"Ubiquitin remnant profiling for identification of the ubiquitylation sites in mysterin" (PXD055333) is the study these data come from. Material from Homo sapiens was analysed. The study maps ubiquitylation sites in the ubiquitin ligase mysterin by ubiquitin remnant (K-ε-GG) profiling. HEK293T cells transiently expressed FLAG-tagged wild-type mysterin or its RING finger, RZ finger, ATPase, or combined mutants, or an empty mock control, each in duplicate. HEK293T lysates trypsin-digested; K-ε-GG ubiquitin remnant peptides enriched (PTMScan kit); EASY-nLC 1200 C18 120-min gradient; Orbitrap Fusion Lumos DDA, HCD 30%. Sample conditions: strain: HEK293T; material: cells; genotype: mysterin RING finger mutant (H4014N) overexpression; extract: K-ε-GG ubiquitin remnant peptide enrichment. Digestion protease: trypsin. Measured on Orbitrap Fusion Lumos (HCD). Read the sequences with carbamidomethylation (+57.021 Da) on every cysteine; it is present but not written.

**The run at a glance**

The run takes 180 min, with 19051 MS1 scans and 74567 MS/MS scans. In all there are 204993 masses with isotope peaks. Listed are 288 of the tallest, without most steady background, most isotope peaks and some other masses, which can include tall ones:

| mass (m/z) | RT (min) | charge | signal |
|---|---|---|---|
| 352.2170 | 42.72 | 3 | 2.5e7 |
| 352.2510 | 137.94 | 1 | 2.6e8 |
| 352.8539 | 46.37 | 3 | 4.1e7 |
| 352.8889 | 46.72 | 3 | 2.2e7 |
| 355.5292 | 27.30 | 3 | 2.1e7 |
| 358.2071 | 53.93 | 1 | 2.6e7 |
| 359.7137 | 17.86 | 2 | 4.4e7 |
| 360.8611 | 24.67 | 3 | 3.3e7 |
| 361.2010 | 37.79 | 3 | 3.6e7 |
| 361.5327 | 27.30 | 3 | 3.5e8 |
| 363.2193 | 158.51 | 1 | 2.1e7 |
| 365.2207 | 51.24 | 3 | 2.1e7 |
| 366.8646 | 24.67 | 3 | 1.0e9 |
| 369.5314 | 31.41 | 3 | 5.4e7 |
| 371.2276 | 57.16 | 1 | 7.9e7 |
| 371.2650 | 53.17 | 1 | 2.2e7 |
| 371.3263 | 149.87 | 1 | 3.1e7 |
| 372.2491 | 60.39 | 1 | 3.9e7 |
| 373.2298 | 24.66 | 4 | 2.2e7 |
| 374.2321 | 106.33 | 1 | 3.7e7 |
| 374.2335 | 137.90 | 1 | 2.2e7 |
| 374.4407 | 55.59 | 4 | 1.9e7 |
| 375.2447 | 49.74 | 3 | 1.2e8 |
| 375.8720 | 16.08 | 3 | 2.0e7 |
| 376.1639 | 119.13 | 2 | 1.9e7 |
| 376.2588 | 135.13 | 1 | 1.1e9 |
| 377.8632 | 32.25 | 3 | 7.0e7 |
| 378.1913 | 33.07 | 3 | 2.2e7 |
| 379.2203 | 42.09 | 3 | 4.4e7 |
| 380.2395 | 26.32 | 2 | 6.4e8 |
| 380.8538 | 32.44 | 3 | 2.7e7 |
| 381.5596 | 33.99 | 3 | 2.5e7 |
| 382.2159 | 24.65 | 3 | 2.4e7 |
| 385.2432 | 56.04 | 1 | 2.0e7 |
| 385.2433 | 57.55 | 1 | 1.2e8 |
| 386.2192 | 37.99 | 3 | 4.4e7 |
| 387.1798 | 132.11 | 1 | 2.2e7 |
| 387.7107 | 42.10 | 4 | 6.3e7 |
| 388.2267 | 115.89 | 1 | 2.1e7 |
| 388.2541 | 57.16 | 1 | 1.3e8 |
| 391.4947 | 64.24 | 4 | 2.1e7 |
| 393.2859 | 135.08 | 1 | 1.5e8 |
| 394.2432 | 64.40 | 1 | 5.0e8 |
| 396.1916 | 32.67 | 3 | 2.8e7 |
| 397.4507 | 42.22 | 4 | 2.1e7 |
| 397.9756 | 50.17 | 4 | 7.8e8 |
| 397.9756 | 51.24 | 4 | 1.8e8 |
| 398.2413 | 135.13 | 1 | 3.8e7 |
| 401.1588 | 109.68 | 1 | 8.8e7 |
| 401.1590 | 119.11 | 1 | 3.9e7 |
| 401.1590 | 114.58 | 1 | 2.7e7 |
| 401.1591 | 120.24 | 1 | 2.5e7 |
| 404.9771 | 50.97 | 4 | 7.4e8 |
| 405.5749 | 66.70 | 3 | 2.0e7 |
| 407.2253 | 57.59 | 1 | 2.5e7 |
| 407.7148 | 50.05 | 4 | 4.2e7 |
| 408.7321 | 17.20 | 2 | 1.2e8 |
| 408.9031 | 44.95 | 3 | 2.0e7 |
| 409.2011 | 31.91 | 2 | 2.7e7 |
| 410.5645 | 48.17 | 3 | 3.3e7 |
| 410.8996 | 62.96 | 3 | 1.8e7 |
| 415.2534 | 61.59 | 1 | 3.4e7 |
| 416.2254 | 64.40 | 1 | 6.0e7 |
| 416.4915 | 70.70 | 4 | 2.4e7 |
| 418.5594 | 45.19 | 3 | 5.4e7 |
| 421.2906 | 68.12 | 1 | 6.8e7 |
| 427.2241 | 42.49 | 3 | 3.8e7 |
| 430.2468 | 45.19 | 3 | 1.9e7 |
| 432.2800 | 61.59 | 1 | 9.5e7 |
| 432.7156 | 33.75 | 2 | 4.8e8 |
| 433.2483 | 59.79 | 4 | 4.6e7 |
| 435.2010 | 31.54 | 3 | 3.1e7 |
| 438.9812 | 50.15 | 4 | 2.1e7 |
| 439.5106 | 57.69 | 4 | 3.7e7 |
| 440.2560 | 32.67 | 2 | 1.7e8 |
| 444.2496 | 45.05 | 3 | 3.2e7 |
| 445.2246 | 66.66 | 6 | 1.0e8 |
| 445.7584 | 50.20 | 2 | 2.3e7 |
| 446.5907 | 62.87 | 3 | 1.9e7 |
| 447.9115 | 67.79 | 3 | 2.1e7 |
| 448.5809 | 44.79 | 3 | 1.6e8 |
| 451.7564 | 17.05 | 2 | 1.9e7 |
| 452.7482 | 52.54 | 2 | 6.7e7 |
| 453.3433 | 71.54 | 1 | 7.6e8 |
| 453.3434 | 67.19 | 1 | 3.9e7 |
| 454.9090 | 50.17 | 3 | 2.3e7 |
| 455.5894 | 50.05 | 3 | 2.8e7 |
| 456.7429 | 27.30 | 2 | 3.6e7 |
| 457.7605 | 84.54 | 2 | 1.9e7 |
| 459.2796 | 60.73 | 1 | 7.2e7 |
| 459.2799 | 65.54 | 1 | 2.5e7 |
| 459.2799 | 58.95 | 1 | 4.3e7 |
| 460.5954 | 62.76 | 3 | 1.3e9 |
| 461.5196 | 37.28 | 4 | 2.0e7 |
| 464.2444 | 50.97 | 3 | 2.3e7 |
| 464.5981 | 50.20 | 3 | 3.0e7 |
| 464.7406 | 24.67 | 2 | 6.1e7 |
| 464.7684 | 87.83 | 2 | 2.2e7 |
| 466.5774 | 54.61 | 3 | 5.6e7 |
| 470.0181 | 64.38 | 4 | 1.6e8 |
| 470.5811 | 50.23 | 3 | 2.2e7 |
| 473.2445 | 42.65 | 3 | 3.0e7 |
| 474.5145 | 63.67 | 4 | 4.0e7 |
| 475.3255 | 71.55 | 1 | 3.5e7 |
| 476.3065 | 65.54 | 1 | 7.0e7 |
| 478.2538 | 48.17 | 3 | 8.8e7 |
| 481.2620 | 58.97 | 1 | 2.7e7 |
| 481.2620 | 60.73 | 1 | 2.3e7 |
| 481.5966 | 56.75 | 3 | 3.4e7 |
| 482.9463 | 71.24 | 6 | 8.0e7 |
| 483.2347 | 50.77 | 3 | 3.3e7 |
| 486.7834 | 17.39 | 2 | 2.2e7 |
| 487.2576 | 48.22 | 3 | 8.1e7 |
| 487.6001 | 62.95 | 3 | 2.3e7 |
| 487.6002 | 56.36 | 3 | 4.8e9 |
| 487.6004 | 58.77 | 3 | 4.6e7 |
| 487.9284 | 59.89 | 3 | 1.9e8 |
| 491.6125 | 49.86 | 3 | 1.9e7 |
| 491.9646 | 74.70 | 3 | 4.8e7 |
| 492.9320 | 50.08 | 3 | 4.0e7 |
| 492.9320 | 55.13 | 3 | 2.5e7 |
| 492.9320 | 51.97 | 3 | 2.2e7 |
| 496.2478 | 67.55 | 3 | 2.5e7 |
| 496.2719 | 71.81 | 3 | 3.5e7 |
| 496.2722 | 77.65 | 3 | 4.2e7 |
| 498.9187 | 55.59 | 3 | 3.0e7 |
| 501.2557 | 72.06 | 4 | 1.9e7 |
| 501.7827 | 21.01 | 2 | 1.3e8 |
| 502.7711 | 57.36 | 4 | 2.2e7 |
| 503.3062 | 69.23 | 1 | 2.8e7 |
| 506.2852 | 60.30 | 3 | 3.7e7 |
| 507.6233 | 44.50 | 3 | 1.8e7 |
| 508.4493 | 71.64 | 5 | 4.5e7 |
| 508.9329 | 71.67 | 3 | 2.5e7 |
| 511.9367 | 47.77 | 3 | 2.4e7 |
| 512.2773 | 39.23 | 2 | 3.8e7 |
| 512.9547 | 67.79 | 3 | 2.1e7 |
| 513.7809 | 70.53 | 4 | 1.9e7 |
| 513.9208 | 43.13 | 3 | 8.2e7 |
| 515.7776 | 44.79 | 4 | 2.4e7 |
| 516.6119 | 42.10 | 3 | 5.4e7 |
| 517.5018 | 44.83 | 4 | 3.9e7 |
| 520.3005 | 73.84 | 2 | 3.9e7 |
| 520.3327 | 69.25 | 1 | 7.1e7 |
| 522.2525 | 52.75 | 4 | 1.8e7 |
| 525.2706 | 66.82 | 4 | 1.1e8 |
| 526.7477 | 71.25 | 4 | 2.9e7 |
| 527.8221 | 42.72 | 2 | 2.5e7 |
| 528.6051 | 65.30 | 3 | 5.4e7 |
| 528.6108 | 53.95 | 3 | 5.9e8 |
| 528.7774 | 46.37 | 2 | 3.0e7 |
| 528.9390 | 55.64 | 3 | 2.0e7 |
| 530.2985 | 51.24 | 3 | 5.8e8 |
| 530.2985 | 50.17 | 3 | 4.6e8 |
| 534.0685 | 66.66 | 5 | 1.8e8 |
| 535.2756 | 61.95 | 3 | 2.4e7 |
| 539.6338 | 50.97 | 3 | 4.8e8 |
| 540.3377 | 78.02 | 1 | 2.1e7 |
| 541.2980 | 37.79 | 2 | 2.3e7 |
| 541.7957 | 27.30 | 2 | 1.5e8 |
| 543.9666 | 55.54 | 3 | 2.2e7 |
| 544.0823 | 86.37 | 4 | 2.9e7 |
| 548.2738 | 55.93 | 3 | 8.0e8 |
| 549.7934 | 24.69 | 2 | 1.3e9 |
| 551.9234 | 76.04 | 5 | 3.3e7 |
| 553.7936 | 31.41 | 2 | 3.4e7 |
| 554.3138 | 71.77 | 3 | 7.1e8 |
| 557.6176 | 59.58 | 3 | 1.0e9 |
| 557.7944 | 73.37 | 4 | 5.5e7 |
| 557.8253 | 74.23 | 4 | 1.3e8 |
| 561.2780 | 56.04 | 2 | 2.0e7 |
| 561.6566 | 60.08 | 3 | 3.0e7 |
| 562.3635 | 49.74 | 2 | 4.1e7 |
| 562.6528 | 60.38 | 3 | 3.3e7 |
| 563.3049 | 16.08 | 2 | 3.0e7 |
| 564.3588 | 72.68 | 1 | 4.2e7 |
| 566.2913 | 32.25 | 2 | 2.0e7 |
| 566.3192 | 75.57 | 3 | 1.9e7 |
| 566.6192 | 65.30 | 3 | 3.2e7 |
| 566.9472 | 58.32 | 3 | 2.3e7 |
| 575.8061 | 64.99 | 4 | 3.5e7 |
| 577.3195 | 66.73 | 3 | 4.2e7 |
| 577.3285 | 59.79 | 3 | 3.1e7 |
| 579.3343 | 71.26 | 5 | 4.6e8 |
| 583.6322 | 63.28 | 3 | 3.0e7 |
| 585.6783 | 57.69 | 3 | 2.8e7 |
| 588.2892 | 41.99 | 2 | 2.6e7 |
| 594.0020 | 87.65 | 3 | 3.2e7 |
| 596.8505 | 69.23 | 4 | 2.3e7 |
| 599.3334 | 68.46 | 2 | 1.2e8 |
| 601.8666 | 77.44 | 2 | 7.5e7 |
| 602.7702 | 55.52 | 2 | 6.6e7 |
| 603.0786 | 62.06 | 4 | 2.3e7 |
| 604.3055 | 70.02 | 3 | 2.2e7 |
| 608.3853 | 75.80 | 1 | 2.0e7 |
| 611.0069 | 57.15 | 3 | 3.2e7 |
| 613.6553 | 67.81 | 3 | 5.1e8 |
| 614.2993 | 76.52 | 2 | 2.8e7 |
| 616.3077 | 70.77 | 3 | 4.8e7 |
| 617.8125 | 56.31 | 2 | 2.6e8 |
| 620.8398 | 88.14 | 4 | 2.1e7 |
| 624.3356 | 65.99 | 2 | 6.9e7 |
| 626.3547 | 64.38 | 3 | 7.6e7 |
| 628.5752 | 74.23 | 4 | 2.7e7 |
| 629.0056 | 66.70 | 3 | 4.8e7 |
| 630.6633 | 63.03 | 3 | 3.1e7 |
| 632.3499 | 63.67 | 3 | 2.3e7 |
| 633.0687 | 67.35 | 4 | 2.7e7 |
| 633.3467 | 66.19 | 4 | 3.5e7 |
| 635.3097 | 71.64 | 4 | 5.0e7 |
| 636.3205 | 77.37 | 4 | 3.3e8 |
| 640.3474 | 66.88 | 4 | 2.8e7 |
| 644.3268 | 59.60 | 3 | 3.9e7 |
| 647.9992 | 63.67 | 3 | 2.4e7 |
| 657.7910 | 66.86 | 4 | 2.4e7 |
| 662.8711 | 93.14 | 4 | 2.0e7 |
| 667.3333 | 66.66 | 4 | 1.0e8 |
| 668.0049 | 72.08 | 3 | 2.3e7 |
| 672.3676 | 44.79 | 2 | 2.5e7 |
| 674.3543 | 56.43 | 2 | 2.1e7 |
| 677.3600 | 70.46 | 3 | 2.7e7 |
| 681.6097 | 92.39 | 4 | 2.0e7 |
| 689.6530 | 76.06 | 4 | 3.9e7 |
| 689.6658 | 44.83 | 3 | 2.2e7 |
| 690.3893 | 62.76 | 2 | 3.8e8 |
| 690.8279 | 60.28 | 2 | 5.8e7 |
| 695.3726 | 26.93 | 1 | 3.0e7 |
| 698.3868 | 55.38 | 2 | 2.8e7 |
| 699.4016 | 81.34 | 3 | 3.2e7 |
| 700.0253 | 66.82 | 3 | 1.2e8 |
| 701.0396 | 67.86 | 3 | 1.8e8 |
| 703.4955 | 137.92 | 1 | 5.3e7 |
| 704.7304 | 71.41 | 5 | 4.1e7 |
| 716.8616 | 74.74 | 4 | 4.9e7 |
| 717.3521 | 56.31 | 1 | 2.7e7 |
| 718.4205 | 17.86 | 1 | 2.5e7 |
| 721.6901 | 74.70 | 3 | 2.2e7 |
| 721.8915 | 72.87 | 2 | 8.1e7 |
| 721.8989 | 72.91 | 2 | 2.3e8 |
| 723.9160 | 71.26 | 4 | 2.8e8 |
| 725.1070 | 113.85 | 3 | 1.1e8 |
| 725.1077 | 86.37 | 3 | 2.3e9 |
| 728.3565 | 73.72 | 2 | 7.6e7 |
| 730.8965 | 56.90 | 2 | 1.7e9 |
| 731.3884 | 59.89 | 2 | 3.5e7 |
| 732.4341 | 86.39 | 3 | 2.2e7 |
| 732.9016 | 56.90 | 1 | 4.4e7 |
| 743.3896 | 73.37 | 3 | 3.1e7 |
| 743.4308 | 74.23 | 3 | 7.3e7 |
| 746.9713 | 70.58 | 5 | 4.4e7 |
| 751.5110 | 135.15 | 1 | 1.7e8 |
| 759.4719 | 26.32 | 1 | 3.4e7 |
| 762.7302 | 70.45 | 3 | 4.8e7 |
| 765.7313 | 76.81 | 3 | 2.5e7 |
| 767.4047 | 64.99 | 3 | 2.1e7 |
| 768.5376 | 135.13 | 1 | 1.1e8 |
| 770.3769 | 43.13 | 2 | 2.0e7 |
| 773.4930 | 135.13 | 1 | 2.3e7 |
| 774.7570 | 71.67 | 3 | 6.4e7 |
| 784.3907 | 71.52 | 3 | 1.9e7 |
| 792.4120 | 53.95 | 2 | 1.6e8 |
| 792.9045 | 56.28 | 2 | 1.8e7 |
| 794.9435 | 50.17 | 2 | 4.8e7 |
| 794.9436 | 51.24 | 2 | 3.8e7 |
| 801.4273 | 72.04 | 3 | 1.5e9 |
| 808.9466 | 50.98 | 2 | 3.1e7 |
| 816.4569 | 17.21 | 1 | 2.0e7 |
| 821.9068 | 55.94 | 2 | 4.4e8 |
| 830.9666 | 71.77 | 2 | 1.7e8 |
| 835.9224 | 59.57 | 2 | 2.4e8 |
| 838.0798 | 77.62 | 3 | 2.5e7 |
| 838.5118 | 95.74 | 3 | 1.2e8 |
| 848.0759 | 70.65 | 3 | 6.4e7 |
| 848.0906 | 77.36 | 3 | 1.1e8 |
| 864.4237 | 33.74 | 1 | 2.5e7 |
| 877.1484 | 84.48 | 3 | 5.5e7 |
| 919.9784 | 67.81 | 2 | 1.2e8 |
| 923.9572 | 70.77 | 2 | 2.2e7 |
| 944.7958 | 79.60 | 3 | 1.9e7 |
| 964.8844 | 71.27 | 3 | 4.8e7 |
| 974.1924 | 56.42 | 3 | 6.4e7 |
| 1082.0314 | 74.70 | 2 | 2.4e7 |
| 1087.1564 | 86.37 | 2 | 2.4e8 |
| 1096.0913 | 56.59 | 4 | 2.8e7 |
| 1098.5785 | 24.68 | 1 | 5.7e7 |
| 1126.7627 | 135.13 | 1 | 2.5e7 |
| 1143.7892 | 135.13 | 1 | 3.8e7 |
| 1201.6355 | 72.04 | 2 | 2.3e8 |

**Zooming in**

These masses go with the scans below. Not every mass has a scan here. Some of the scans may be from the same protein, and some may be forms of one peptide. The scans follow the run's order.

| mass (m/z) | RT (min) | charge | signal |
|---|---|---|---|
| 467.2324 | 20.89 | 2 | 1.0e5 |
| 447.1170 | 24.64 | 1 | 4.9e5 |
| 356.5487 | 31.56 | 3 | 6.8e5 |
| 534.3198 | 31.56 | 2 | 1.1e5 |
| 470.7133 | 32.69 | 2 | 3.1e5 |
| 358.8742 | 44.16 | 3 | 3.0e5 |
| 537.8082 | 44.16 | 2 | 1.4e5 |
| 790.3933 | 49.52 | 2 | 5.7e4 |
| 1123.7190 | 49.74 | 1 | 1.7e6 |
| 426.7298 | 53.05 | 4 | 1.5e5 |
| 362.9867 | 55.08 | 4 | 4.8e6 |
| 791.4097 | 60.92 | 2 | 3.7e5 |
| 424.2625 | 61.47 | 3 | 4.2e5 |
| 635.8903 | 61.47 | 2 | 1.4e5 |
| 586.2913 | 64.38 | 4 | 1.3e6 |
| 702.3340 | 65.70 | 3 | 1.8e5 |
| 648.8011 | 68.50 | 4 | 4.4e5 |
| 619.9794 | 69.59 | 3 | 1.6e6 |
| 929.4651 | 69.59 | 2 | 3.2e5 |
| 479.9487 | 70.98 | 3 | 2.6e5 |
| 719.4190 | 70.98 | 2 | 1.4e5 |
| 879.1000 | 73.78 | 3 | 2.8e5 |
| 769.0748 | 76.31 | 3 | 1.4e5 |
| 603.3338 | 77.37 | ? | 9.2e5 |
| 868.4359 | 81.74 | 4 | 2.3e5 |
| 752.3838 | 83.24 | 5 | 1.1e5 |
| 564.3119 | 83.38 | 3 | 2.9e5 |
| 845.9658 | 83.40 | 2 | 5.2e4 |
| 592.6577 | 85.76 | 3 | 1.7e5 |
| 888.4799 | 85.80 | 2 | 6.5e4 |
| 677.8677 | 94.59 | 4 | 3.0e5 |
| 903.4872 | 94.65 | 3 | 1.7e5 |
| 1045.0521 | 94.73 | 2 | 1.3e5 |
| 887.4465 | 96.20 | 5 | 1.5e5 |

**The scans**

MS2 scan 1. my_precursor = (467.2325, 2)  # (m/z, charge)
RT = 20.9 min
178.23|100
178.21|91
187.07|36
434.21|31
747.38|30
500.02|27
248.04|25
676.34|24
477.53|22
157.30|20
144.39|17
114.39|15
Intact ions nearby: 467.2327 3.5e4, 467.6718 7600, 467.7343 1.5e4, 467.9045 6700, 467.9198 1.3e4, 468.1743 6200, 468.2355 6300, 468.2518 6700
Peptide: DAAK[GG]VCR
Match probability: 0.30
Explained peaks: 434.21 (y3), 747.38 (y5), 187.07 (b2)

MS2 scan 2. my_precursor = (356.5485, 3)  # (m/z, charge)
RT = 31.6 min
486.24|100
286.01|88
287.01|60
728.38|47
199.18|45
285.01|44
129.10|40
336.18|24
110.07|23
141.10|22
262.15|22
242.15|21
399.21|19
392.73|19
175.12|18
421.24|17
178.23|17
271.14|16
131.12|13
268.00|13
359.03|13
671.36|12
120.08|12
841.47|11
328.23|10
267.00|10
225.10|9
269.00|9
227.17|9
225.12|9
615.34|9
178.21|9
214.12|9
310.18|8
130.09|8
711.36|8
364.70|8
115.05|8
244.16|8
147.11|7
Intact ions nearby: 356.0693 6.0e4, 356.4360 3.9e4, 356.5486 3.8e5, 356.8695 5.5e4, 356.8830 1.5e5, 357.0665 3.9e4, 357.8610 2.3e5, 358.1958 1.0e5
Peptide: LLLK[GG]SHSR
Match probability: 0.98
Explained peaks: 175.12 (y1), 262.15 (y2), 399.21 (y3), 486.24 (y4), 728.38 (y5), 364.70 (y5²⁺), 841.47 (y6), 421.24 (y6²⁺), 227.17 (b2), 711.36 (y5-NH3), 199.18 (a2), 110.07 (H immonium)

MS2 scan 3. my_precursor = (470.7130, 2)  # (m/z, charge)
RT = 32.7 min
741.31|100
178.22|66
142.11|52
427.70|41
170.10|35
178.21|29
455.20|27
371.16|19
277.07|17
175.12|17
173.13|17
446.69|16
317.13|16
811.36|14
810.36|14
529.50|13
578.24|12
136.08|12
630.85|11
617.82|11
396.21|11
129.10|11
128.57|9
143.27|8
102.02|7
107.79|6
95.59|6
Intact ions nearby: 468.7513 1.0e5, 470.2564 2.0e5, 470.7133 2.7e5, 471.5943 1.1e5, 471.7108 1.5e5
Peptide: no peptide assigned

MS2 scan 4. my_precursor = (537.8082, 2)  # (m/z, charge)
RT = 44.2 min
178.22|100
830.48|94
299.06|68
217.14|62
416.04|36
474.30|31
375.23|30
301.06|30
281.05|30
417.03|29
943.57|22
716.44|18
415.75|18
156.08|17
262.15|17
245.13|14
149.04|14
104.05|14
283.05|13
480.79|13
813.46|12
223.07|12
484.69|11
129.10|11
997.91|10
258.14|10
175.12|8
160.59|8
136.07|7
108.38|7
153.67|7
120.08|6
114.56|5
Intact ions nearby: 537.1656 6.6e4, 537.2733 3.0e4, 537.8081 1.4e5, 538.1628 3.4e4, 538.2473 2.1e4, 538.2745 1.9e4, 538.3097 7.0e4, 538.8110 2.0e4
Peptide: MLNK[GG]VLSR
Match probability: 0.99
Explained peaks: 175.12 (y1), 262.15 (y2), 375.23 (y3), 474.30 (y4), 716.44 (y5), 830.48 (y6), 415.75 (y6²⁺), 943.57 (y7), 245.13 (b2), 813.46 (b6), 217.14 (a2), 104.05 (M immonium)

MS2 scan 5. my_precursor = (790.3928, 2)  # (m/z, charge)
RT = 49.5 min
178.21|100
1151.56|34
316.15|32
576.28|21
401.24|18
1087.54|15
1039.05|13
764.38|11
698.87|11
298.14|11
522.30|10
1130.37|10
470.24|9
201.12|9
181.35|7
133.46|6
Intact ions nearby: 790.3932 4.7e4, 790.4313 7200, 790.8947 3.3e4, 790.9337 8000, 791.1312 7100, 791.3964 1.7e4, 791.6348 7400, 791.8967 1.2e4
Peptide: LSDIPEGK[GG]NM[Oxidation]AFK
Match probability: 0.80
Not ruled out: LSDIPEGKNM[Oxidation]AFK[GG] (0.10)
Explained peaks, taking the likeliest candidate: 1151.56 (y9), 576.28 (y9²⁺), 201.12 (b2), 316.15 (b3), 298.14 (b3-H2O)

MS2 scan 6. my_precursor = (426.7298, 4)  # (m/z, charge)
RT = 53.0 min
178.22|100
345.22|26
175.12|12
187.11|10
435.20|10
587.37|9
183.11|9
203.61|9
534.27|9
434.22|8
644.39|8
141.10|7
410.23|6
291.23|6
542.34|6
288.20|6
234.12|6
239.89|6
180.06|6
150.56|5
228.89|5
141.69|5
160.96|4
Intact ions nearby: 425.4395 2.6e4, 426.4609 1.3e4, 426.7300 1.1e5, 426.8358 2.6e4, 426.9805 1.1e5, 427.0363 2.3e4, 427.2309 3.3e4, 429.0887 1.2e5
Peptide: QVSHVFTNFGK[GG]GIR
Match probability: 0.90
Explained peaks: 175.12 (y1), 288.20 (y2), 345.22 (y3), 587.37 (y4), 644.39 (y5), 434.22 (b4-H2O), 435.20 (b4-NH3), 534.27 (b5-NH3)

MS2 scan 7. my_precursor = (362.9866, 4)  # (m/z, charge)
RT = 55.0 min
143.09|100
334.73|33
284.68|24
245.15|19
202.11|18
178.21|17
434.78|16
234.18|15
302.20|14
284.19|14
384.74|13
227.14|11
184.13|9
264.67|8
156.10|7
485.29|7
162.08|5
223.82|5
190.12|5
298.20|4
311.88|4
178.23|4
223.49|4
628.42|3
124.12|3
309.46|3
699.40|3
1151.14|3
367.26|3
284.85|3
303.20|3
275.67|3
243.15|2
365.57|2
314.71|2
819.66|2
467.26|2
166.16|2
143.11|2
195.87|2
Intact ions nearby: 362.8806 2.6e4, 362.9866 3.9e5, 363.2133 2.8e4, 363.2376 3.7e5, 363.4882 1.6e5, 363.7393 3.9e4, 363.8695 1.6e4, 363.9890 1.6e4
Peptide: no peptide assigned

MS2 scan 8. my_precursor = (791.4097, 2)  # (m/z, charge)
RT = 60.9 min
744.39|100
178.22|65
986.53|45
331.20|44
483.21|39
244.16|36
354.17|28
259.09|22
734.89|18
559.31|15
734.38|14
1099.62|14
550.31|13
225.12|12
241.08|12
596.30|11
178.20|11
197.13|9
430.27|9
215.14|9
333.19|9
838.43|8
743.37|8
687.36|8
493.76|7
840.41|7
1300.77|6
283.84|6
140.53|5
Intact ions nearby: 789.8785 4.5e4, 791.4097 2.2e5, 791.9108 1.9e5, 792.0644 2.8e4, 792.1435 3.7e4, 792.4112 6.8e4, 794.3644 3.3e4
Peptide: [Gln->pyro-Glu]-QIEELK[GG]GQEVSPK
Match probability: 0.99
Explained peaks: 244.16 (y2), 331.20 (y3), 430.27 (y4), 559.31 (y5), 687.36 (y6), 744.39 (y7), 986.53 (y8), 493.76 (y8²⁺), 1099.62 (y9), 550.31 (y9²⁺), 225.12 (b2), 354.17 (b3), 483.21 (b4), 596.30 (b5), 838.43 (b6), 197.13 (a2), 241.08 (internal EE-H2O), 259.09 (internal EE)

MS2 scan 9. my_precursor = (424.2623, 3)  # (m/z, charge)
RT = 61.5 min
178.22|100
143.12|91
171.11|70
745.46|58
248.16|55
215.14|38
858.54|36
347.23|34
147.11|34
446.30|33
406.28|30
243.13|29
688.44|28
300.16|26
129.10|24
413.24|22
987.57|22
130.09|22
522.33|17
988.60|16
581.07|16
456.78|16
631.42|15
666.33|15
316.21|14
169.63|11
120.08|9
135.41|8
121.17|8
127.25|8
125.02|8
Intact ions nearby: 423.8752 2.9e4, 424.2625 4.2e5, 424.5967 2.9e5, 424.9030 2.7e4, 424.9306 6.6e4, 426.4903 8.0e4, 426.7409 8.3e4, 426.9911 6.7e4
Peptide: LGLELGK[GG]VVTK
Match probability: 0.99
Explained peaks: 147.11 (y1), 248.16 (y2), 347.23 (y3), 446.30 (y4), 688.44 (y5), 745.46 (y6), 858.54 (y7), 987.57 (y8), 171.11 (b2), 413.24 (b4), 129.10 (y1-H2O), 130.09 (y1-NH3), 215.14 (y4-NH3²⁺), 143.12 (a2), 243.13 (internal LE), 300.16 (internal GLE)

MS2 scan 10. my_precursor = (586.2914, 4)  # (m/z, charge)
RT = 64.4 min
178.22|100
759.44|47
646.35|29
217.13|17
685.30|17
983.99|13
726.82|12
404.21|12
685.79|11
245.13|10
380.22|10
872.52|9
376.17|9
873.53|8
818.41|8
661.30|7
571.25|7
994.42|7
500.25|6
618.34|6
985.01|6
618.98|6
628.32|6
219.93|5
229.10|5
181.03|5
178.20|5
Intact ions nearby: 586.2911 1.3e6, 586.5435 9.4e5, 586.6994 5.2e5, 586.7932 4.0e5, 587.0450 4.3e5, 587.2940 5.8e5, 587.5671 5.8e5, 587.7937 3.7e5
Peptide: MPFPVNHGASSEDTLLK[GG]DAAK
Match probability: 0.90
Explained peaks: 404.21 (y4), 646.35 (y5), 759.44 (y6), 380.22 (y6²⁺), 872.52 (y7), 983.99 (y18²⁺), 229.10 (b2), 376.17 (b3), 685.30 (b13²⁺), 726.82 (b14-H2O²⁺), 217.13 (internal PF-CO), 245.13 (internal PF)

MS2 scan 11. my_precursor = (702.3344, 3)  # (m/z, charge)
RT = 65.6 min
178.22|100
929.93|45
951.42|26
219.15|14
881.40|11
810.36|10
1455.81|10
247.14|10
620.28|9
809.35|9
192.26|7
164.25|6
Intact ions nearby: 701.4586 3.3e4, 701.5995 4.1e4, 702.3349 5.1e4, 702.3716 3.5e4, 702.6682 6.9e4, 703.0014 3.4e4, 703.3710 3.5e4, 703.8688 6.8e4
Peptide: VFPPDEIEQVSNK[GG]DDMK
Match probability: 0.50
Not ruled out: VFPPDEIEQVSNKDDMK[GG] (0.05)
Explained peaks, taking the likeliest candidate: 951.42 (y7), 881.40 (y14²⁺), 929.93 (y15²⁺), 620.28 (y15³⁺), 247.14 (b2), 219.15 (a2)

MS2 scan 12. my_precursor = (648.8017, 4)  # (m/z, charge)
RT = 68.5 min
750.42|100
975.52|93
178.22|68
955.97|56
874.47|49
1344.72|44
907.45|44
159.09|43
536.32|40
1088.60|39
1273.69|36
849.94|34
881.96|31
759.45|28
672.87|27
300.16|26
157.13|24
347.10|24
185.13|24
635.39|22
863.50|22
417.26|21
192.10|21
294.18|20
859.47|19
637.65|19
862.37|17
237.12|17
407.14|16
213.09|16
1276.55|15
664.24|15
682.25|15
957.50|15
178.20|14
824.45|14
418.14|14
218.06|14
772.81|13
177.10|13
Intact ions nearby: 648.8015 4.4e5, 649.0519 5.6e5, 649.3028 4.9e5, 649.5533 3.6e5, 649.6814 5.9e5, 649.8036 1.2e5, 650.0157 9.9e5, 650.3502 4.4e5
Peptide: YTCGEAPDYDRSQWLDVK[GG]FK
Match probability: 0.90
Explained peaks: 294.18 (y2), 536.32 (y3), 635.39 (y4), 750.42 (y5), 863.50 (y6), 849.94 (y12²⁺), 907.45 (y13²⁺), 955.97 (y14²⁺), 637.65 (y14³⁺), 682.25 (b6), 407.14 (b3-H2O), 664.24 (b6-H2O), 237.12 (a2), 347.10 (internal CGE), 418.14 (internal CGEA), 159.09 (W immonium)

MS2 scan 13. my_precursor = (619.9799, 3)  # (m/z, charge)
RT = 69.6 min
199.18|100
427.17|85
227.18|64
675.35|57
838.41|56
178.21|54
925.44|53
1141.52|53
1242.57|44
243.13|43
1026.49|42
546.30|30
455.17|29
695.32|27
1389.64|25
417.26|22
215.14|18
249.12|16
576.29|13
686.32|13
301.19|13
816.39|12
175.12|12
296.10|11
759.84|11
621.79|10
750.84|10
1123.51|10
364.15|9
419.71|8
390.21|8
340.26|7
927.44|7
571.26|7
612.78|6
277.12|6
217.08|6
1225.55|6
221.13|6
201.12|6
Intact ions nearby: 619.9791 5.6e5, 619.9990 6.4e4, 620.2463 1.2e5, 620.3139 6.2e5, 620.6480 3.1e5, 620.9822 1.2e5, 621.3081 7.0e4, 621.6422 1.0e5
Peptide: LLLEFTDTSYEEK[GG]R
Match probability: 0.99
Explained peaks: 175.12 (y1), 417.26 (y2), 546.30 (y3), 675.35 (y4), 838.41 (y5), 419.71 (y5²⁺), 925.44 (y6), 1026.49 (y7), 1141.52 (y8), 571.26 (y8²⁺), 1242.57 (y9), 621.79 (y9²⁺), 1389.64 (y10), 695.32 (y10²⁺), 759.84 (y11²⁺), 816.39 (y12²⁺), 227.18 (b2), 340.26 (b3), 1123.51 (y8-H2O), 1225.55 (y9-NH3), 612.78 (y9-H2O²⁺), 686.32 (y10-H2O²⁺), 750.84 (y11-H2O²⁺), 199.18 (a2), 215.14 (internal LE-CO), 217.08 (internal TD), 221.13 (internal FT-CO), 243.13 (internal LE), 249.12 (internal FT), 277.12 (internal EF), 364.15 (internal FTD), 390.21 (internal LEF)

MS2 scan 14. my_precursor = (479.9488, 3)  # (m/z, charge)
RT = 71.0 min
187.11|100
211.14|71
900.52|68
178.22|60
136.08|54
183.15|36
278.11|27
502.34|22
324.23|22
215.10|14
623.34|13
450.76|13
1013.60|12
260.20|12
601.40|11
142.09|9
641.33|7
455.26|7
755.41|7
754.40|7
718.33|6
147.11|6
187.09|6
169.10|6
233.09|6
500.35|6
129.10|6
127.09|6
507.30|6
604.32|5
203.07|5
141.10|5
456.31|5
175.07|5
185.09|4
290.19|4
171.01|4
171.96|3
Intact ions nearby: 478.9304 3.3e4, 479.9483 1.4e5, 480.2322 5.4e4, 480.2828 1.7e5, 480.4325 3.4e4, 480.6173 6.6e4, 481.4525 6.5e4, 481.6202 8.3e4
Peptide: DVPLLPSDVK[GG]LK
Match probability: 0.99
Explained peaks: 147.11 (y1), 260.20 (y2), 502.34 (y3), 601.40 (y4), 900.52 (y7), 450.76 (y7²⁺), 1013.60 (y8), 507.30 (y8²⁺), 215.10 (b2), 129.10 (y1-H2O), 187.11 (a2), 324.23 (internal PLL), 623.34 (internal PLLPSD), 641.33 (internal PSDVK[GG])

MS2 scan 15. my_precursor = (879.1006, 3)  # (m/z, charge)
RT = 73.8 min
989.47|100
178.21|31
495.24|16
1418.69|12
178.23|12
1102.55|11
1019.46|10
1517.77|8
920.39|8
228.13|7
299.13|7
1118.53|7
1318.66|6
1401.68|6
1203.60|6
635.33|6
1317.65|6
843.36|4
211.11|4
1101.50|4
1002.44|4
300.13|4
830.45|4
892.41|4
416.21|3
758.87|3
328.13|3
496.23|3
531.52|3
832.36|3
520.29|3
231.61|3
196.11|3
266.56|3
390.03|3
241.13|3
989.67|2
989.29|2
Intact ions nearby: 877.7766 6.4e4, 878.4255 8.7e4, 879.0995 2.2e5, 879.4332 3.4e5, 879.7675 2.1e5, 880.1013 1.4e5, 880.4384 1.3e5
Peptide: INNACFEAVVVTNTIPQEDK[GG]MK
Match probability: 0.99
Explained peaks: 520.29 (y3), 635.33 (y4), 892.41 (y6), 989.47 (y7), 495.24 (y7²⁺), 1102.55 (y8), 1203.60 (y9), 1317.65 (y10), 1418.69 (y11), 1517.77 (y12), 228.13 (b2), 920.39 (b8), 1019.46 (b9), 1118.53 (b10), 1318.66 (b12), 1401.68 (y11-NH3), 211.11 (b2-NH3), 1002.44 (b9-NH3), 1101.50 (b10-NH3), 300.13 (internal NNA), 416.21 (internal VTNT), 843.36 (internal PQEDK[GG]M)

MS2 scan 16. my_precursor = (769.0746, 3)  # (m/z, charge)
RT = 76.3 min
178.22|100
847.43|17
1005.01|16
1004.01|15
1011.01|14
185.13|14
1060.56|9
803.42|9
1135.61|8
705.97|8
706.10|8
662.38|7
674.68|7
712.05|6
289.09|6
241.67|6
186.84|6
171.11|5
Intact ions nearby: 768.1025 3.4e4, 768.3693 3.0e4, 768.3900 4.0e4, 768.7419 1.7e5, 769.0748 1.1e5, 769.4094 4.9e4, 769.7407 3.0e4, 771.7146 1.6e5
Peptide: IGALEKQK[GG]EYIACLRNER
Match probability: 0.25
Not ruled out: IGALEK[GG]QKEYIACLRNER (0.20)
Explained peaks, taking the likeliest candidate: 847.43 (y6), 171.11 (b2)

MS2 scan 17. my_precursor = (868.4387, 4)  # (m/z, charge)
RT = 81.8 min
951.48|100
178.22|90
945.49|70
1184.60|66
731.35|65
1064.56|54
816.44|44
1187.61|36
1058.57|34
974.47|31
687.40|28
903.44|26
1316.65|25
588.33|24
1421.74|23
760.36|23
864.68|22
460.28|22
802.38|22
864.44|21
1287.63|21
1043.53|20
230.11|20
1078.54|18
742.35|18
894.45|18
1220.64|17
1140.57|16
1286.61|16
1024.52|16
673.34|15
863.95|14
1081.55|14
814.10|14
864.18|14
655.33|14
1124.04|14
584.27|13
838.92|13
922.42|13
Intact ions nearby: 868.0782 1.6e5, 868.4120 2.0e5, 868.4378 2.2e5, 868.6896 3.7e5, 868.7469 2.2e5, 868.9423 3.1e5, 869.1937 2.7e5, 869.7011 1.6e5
Peptide: QTIGNSCGTIGLIHAVANNQDK[GG]LGFEDGSVLK
Match probability: 0.90
Explained peaks: 894.45 (y8), 951.48 (y9), 1064.56 (y10), 1421.74 (y12), 974.47 (y17²⁺), 1078.54 (y19²⁺), 1024.52 (y28³⁺), 1043.53 (y29³⁺), 230.11 (b2), 584.27 (b6-NH3), 838.92 (b17-NH3²⁺), 863.95 (prec-H2O⁴⁺), 864.18 (prec-NH3⁴⁺), 864.44 (prec-NH3⁴⁺+i)

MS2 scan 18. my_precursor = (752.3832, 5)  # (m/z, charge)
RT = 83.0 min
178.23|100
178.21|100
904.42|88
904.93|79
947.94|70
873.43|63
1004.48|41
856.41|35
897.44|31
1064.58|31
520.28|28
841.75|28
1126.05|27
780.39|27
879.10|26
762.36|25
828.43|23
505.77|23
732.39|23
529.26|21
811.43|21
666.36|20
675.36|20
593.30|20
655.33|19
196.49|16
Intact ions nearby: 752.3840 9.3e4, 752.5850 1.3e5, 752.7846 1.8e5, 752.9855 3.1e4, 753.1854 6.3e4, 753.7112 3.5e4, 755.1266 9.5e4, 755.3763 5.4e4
Peptide: LDLQQGQNLLQGLSK[GG]LSPSTSGPHSHDYLPQER
Match probability: 0.60
Explained peaks: 529.26 (y4), 904.42 (y16²⁺), 947.94 (y17²⁺), 1004.48 (y18²⁺), 879.10 (y23³⁺), 655.33 (b6), 897.44 (b8)

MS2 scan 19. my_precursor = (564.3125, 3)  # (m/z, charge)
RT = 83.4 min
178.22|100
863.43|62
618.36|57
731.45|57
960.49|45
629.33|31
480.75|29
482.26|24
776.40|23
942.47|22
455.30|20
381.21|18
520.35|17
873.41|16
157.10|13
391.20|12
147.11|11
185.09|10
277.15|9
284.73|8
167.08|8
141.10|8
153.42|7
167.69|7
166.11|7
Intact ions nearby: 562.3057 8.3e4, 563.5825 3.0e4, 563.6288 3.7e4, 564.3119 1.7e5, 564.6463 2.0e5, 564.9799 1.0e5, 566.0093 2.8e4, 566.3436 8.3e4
Peptide: K[GG]VLYLPSFFTYAK
Match probability: 0.99
Explained peaks: 147.11 (y1), 381.21 (y3), 482.26 (y4), 629.33 (y5), 776.40 (y6), 863.43 (y7), 960.49 (y8), 480.75 (y8²⁺), 455.30 (b3), 618.36 (b4), 731.45 (b5), 942.47 (y8-H2O), 157.10 (internal PS-CO), 167.08 (internal PS-H2O), 185.09 (internal PS), 277.15 (internal LY)

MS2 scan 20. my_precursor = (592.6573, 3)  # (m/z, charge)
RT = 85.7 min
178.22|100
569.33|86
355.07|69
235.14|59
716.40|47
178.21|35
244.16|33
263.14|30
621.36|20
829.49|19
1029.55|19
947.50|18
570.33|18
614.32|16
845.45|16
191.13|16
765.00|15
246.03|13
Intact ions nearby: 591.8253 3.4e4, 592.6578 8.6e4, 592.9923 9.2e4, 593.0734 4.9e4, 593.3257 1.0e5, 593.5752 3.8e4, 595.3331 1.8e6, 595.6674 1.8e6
Peptide: YVEK[GG]LEALFPDLPK
Match probability: 0.90
Explained peaks: 244.16 (y2), 569.33 (y5), 716.40 (y6), 829.49 (y7), 1029.55 (y9), 263.14 (b2), 947.50 (b7), 235.14 (a2)

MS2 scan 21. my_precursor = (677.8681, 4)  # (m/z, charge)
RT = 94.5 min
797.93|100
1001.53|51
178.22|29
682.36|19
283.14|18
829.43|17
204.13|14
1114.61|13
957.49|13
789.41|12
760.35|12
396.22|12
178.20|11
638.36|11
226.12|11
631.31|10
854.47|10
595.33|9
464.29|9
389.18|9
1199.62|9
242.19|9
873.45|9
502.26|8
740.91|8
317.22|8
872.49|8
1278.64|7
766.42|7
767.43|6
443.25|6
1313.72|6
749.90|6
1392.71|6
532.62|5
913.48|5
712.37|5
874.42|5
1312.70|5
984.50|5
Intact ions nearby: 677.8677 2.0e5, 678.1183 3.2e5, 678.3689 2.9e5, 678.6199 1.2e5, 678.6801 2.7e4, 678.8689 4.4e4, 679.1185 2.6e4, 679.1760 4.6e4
Peptide: LKPQYLEELPGQLK[GG]QFSMFLGK
Match probability: 0.99
Explained peaks: 204.13 (y2), 317.22 (y3), 464.29 (y4), 595.33 (y5), 682.36 (y6), 829.43 (y7), 957.49 (y8), 1199.62 (y9), 1312.70 (y10), 797.93 (y13²⁺), 854.47 (y14²⁺), 242.19 (b2), 872.49 (b7), 1001.53 (b8), 1114.61 (b9), 712.37 (y11-NH3²⁺), 789.41 (y13-NH3²⁺), 984.50 (b8-NH3), 226.12 (internal PQ), 283.14 (internal PGQ), 389.18 (internal PQY), 396.22 (internal LPGQ), 502.26 (internal PQYL), 631.31 (internal PQYLE), 638.36 (internal PGQLK[GG]), 760.35 (internal PQYLEE), 766.42 (internal PGQLK[GG]Q)

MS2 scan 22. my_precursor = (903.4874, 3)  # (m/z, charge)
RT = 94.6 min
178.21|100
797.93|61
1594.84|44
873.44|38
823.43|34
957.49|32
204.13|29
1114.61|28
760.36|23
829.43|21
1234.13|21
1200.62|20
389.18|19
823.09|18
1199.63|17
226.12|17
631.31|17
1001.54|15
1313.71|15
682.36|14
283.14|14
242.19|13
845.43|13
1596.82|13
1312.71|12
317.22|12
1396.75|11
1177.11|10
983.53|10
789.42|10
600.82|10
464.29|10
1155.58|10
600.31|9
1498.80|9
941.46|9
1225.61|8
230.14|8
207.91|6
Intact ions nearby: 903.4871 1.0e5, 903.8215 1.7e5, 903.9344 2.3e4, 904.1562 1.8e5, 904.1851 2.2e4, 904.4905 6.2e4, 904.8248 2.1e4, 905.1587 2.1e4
Same neutral mass as scan 21, at another charge and at about the same time. Recurring here: that scan's y3, y4, y6, y7, y8, y9, y10 and y13²⁺.
Peptide: LKPQYLEELPGQLK[GG]QFSMFLGK
Match probability: 0.99
Explained peaks: 204.13 (y2), 317.22 (y3), 464.29 (y4), 682.36 (y6), 829.43 (y7), 957.49 (y8), 1199.63 (y9), 600.31 (y9²⁺), 1312.71 (y10), 1594.84 (y13), 797.93 (y13²⁺), 1234.13 (y20²⁺), 823.09 (y20³⁺), 242.19 (b2), 1001.54 (b8), 1114.61 (b9), 1396.75 (b12), 789.42 (y13-NH3²⁺), 1177.11 (y19-NH3²⁺), 1225.61 (y20-NH3²⁺), 983.53 (b8-H2O), 226.12 (internal PQ), 283.14 (internal PGQ), 389.18 (internal PQY), 631.31 (internal PQYLE), 600.82 (y9²⁺+i), 823.43 (y20³⁺+i), 1200.62 (y9+i), 1313.71 (y10+i)

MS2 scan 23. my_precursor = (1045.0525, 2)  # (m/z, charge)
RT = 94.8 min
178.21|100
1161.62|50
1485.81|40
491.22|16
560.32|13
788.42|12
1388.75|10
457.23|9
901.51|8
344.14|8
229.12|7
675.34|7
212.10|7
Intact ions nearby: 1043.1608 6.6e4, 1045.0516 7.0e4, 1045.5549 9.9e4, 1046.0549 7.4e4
Peptide: LDLDFPNLPYLLDGK[GG]NK
Match probability: 0.98
Explained peaks: 560.32 (y4), 675.34 (y5), 788.42 (y6), 901.51 (y7), 1161.62 (y9), 1388.75 (y11), 1485.81 (y12), 229.12 (b2), 457.23 (b4), 212.10 (internal PN), 344.14 (internal DLD), 491.22 (internal DLDF)

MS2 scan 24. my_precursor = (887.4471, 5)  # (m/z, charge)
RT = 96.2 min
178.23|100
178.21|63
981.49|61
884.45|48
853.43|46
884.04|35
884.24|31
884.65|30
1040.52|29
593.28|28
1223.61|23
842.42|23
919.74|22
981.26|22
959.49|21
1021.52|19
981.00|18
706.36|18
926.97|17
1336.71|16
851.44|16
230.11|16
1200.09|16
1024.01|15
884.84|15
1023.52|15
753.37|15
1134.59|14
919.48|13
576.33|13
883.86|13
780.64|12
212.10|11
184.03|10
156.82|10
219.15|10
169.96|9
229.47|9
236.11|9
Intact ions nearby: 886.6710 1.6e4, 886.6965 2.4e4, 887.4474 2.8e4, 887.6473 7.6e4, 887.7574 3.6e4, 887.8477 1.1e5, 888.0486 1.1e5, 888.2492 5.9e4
Peptide: QTIGNSCGTIGLIHAVANNQDKLGFEDGSVLK[GG]QFLSETEK
Match probability: 0.60
Explained peaks: 593.28 (y5), 706.36 (y6), 853.43 (y7), 981.49 (y8), 1223.61 (y9), 1336.71 (y10), 1134.59 (y30³⁺), 230.11 (b2), 212.10 (b2-H2O), 753.37 (b15-H2O²⁺), 883.86 (prec-H2O⁵⁺), 884.04 (prec-NH3⁵⁺), 884.24 (prec-NH3⁵⁺+i), 884.45 (prec-NH3⁵⁺+2i), 884.65 (prec-NH3⁵⁺+3i)

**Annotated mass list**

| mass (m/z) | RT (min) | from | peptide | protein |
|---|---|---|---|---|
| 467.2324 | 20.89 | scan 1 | DAAK[GG]VCR (only a guess) | UCHL1, if the peptide is right |
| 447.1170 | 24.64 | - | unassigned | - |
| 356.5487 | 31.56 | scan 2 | LLLK[GG]SHSR | ARHGEF1 |
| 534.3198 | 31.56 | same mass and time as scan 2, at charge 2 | LLLK[GG]SHSR | ARHGEF1 |
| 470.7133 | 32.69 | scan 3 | unassigned | - |
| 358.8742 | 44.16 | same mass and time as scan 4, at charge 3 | MLNK[GG]VLSR | UCHL1 |
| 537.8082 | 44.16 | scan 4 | MLNK[GG]VLSR | UCHL1 |
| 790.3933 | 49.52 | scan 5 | LSDIPEGK[GG]NM[Oxidation]AFK (site uncertain) | UQCRFS1 (or a close relative) |
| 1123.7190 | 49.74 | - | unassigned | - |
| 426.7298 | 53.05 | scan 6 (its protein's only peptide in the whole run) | QVSHVFTNFGK[GG]GIR | FBXO17 (rests on one peptide) |
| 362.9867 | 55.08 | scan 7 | unassigned | - |
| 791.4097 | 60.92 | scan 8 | [Gln->pyro-Glu]-QIEELK[GG]GQEVSPK | UCHL1 |
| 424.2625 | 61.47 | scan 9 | LGLELGK[GG]VVTK | PRPS1 (or a close relative) |
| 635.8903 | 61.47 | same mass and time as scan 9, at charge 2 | LGLELGK[GG]VVTK | PRPS1 (or a close relative) |
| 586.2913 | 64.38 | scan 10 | MPFPVNHGASSEDTLLK[GG]DAAK | UCHL1 |
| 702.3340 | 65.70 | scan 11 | VFPPDEIEQVSNK[GG]DDMK (uncertain) | MTCH1, if the peptide is right |
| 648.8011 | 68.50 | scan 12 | YTCGEAPDYDRSQWLDVK[GG]FK | GSTM3 |
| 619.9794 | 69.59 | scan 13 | LLLEFTDTSYEEK[GG]R | GSTM3 |
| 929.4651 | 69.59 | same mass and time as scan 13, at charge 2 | LLLEFTDTSYEEK[GG]R | GSTM3 |
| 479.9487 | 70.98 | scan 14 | DVPLLPSDVK[GG]LK | MOV10 |
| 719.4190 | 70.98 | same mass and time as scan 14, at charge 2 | DVPLLPSDVK[GG]LK | MOV10 |
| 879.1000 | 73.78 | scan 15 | INNACFEAVVVTNTIPQEDK[GG]MK | PRPS1 |
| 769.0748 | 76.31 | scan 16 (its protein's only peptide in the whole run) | IGALEKQK[GG]EYIACLRNER (only a guess) | LRRFIP2, if the peptide is right (rests on one peptide) |
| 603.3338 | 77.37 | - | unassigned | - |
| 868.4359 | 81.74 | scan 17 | QTIGNSCGTIGLIHAVANNQDK[GG]LGFEDGSVLK | UCHL1 |
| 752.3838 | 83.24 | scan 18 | LDLQQGQNLLQGLSK[GG]LSPSTSGPHSHDYLPQER (uncertain) | MOV10, if the peptide is right |
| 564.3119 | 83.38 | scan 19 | K[GG]VLYLPSFFTYAK | MTCH1 |
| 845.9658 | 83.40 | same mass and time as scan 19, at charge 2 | K[GG]VLYLPSFFTYAK | MTCH1 |
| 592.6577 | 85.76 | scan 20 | YVEK[GG]LEALFPDLPK | PRUNE1 |
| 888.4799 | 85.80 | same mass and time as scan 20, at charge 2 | YVEK[GG]LEALFPDLPK | PRUNE1 |
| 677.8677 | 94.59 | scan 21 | LKPQYLEELPGQLK[GG]QFSMFLGK | GSTM3 |
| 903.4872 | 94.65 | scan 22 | LKPQYLEELPGQLK[GG]QFSMFLGK | GSTM3 |
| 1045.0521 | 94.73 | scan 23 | LDLDFPNLPYLLDGK[GG]NK | GSTM3 |
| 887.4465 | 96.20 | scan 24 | QTIGNSCGTIGLIHAVANNQDKLGFEDGSVLK[GG]QFLSETEK (uncertain) | UCHL1, if the peptide is right |

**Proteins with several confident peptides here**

- Scans 4, 8, 10 and 17: 4 peptides of Ubiquitin carboxyl-terminal hydrolase isozyme L1 (UCHL1, P09936). These scans cover residues 12-19, 66-78, 84-115 and 179-199 of its 223 residues. Scans 1 and 24 may belong here too.
- Scans 9 and 15: 2 peptides of Ribose-phosphate pyrophosphokinase 1 (PRPS1, P60891). These scans cover residues 23-33 and 261-282 of its 318 residues. 1 of the peptides could also come from a close relative.
- Scans 12, 13, 21, 22 and 23: 4 peptides of Glutathione S-transferase Mu 3 (GSTM3, P21266). These scans cover residues 23-73 and 127-148 of its 225 residues.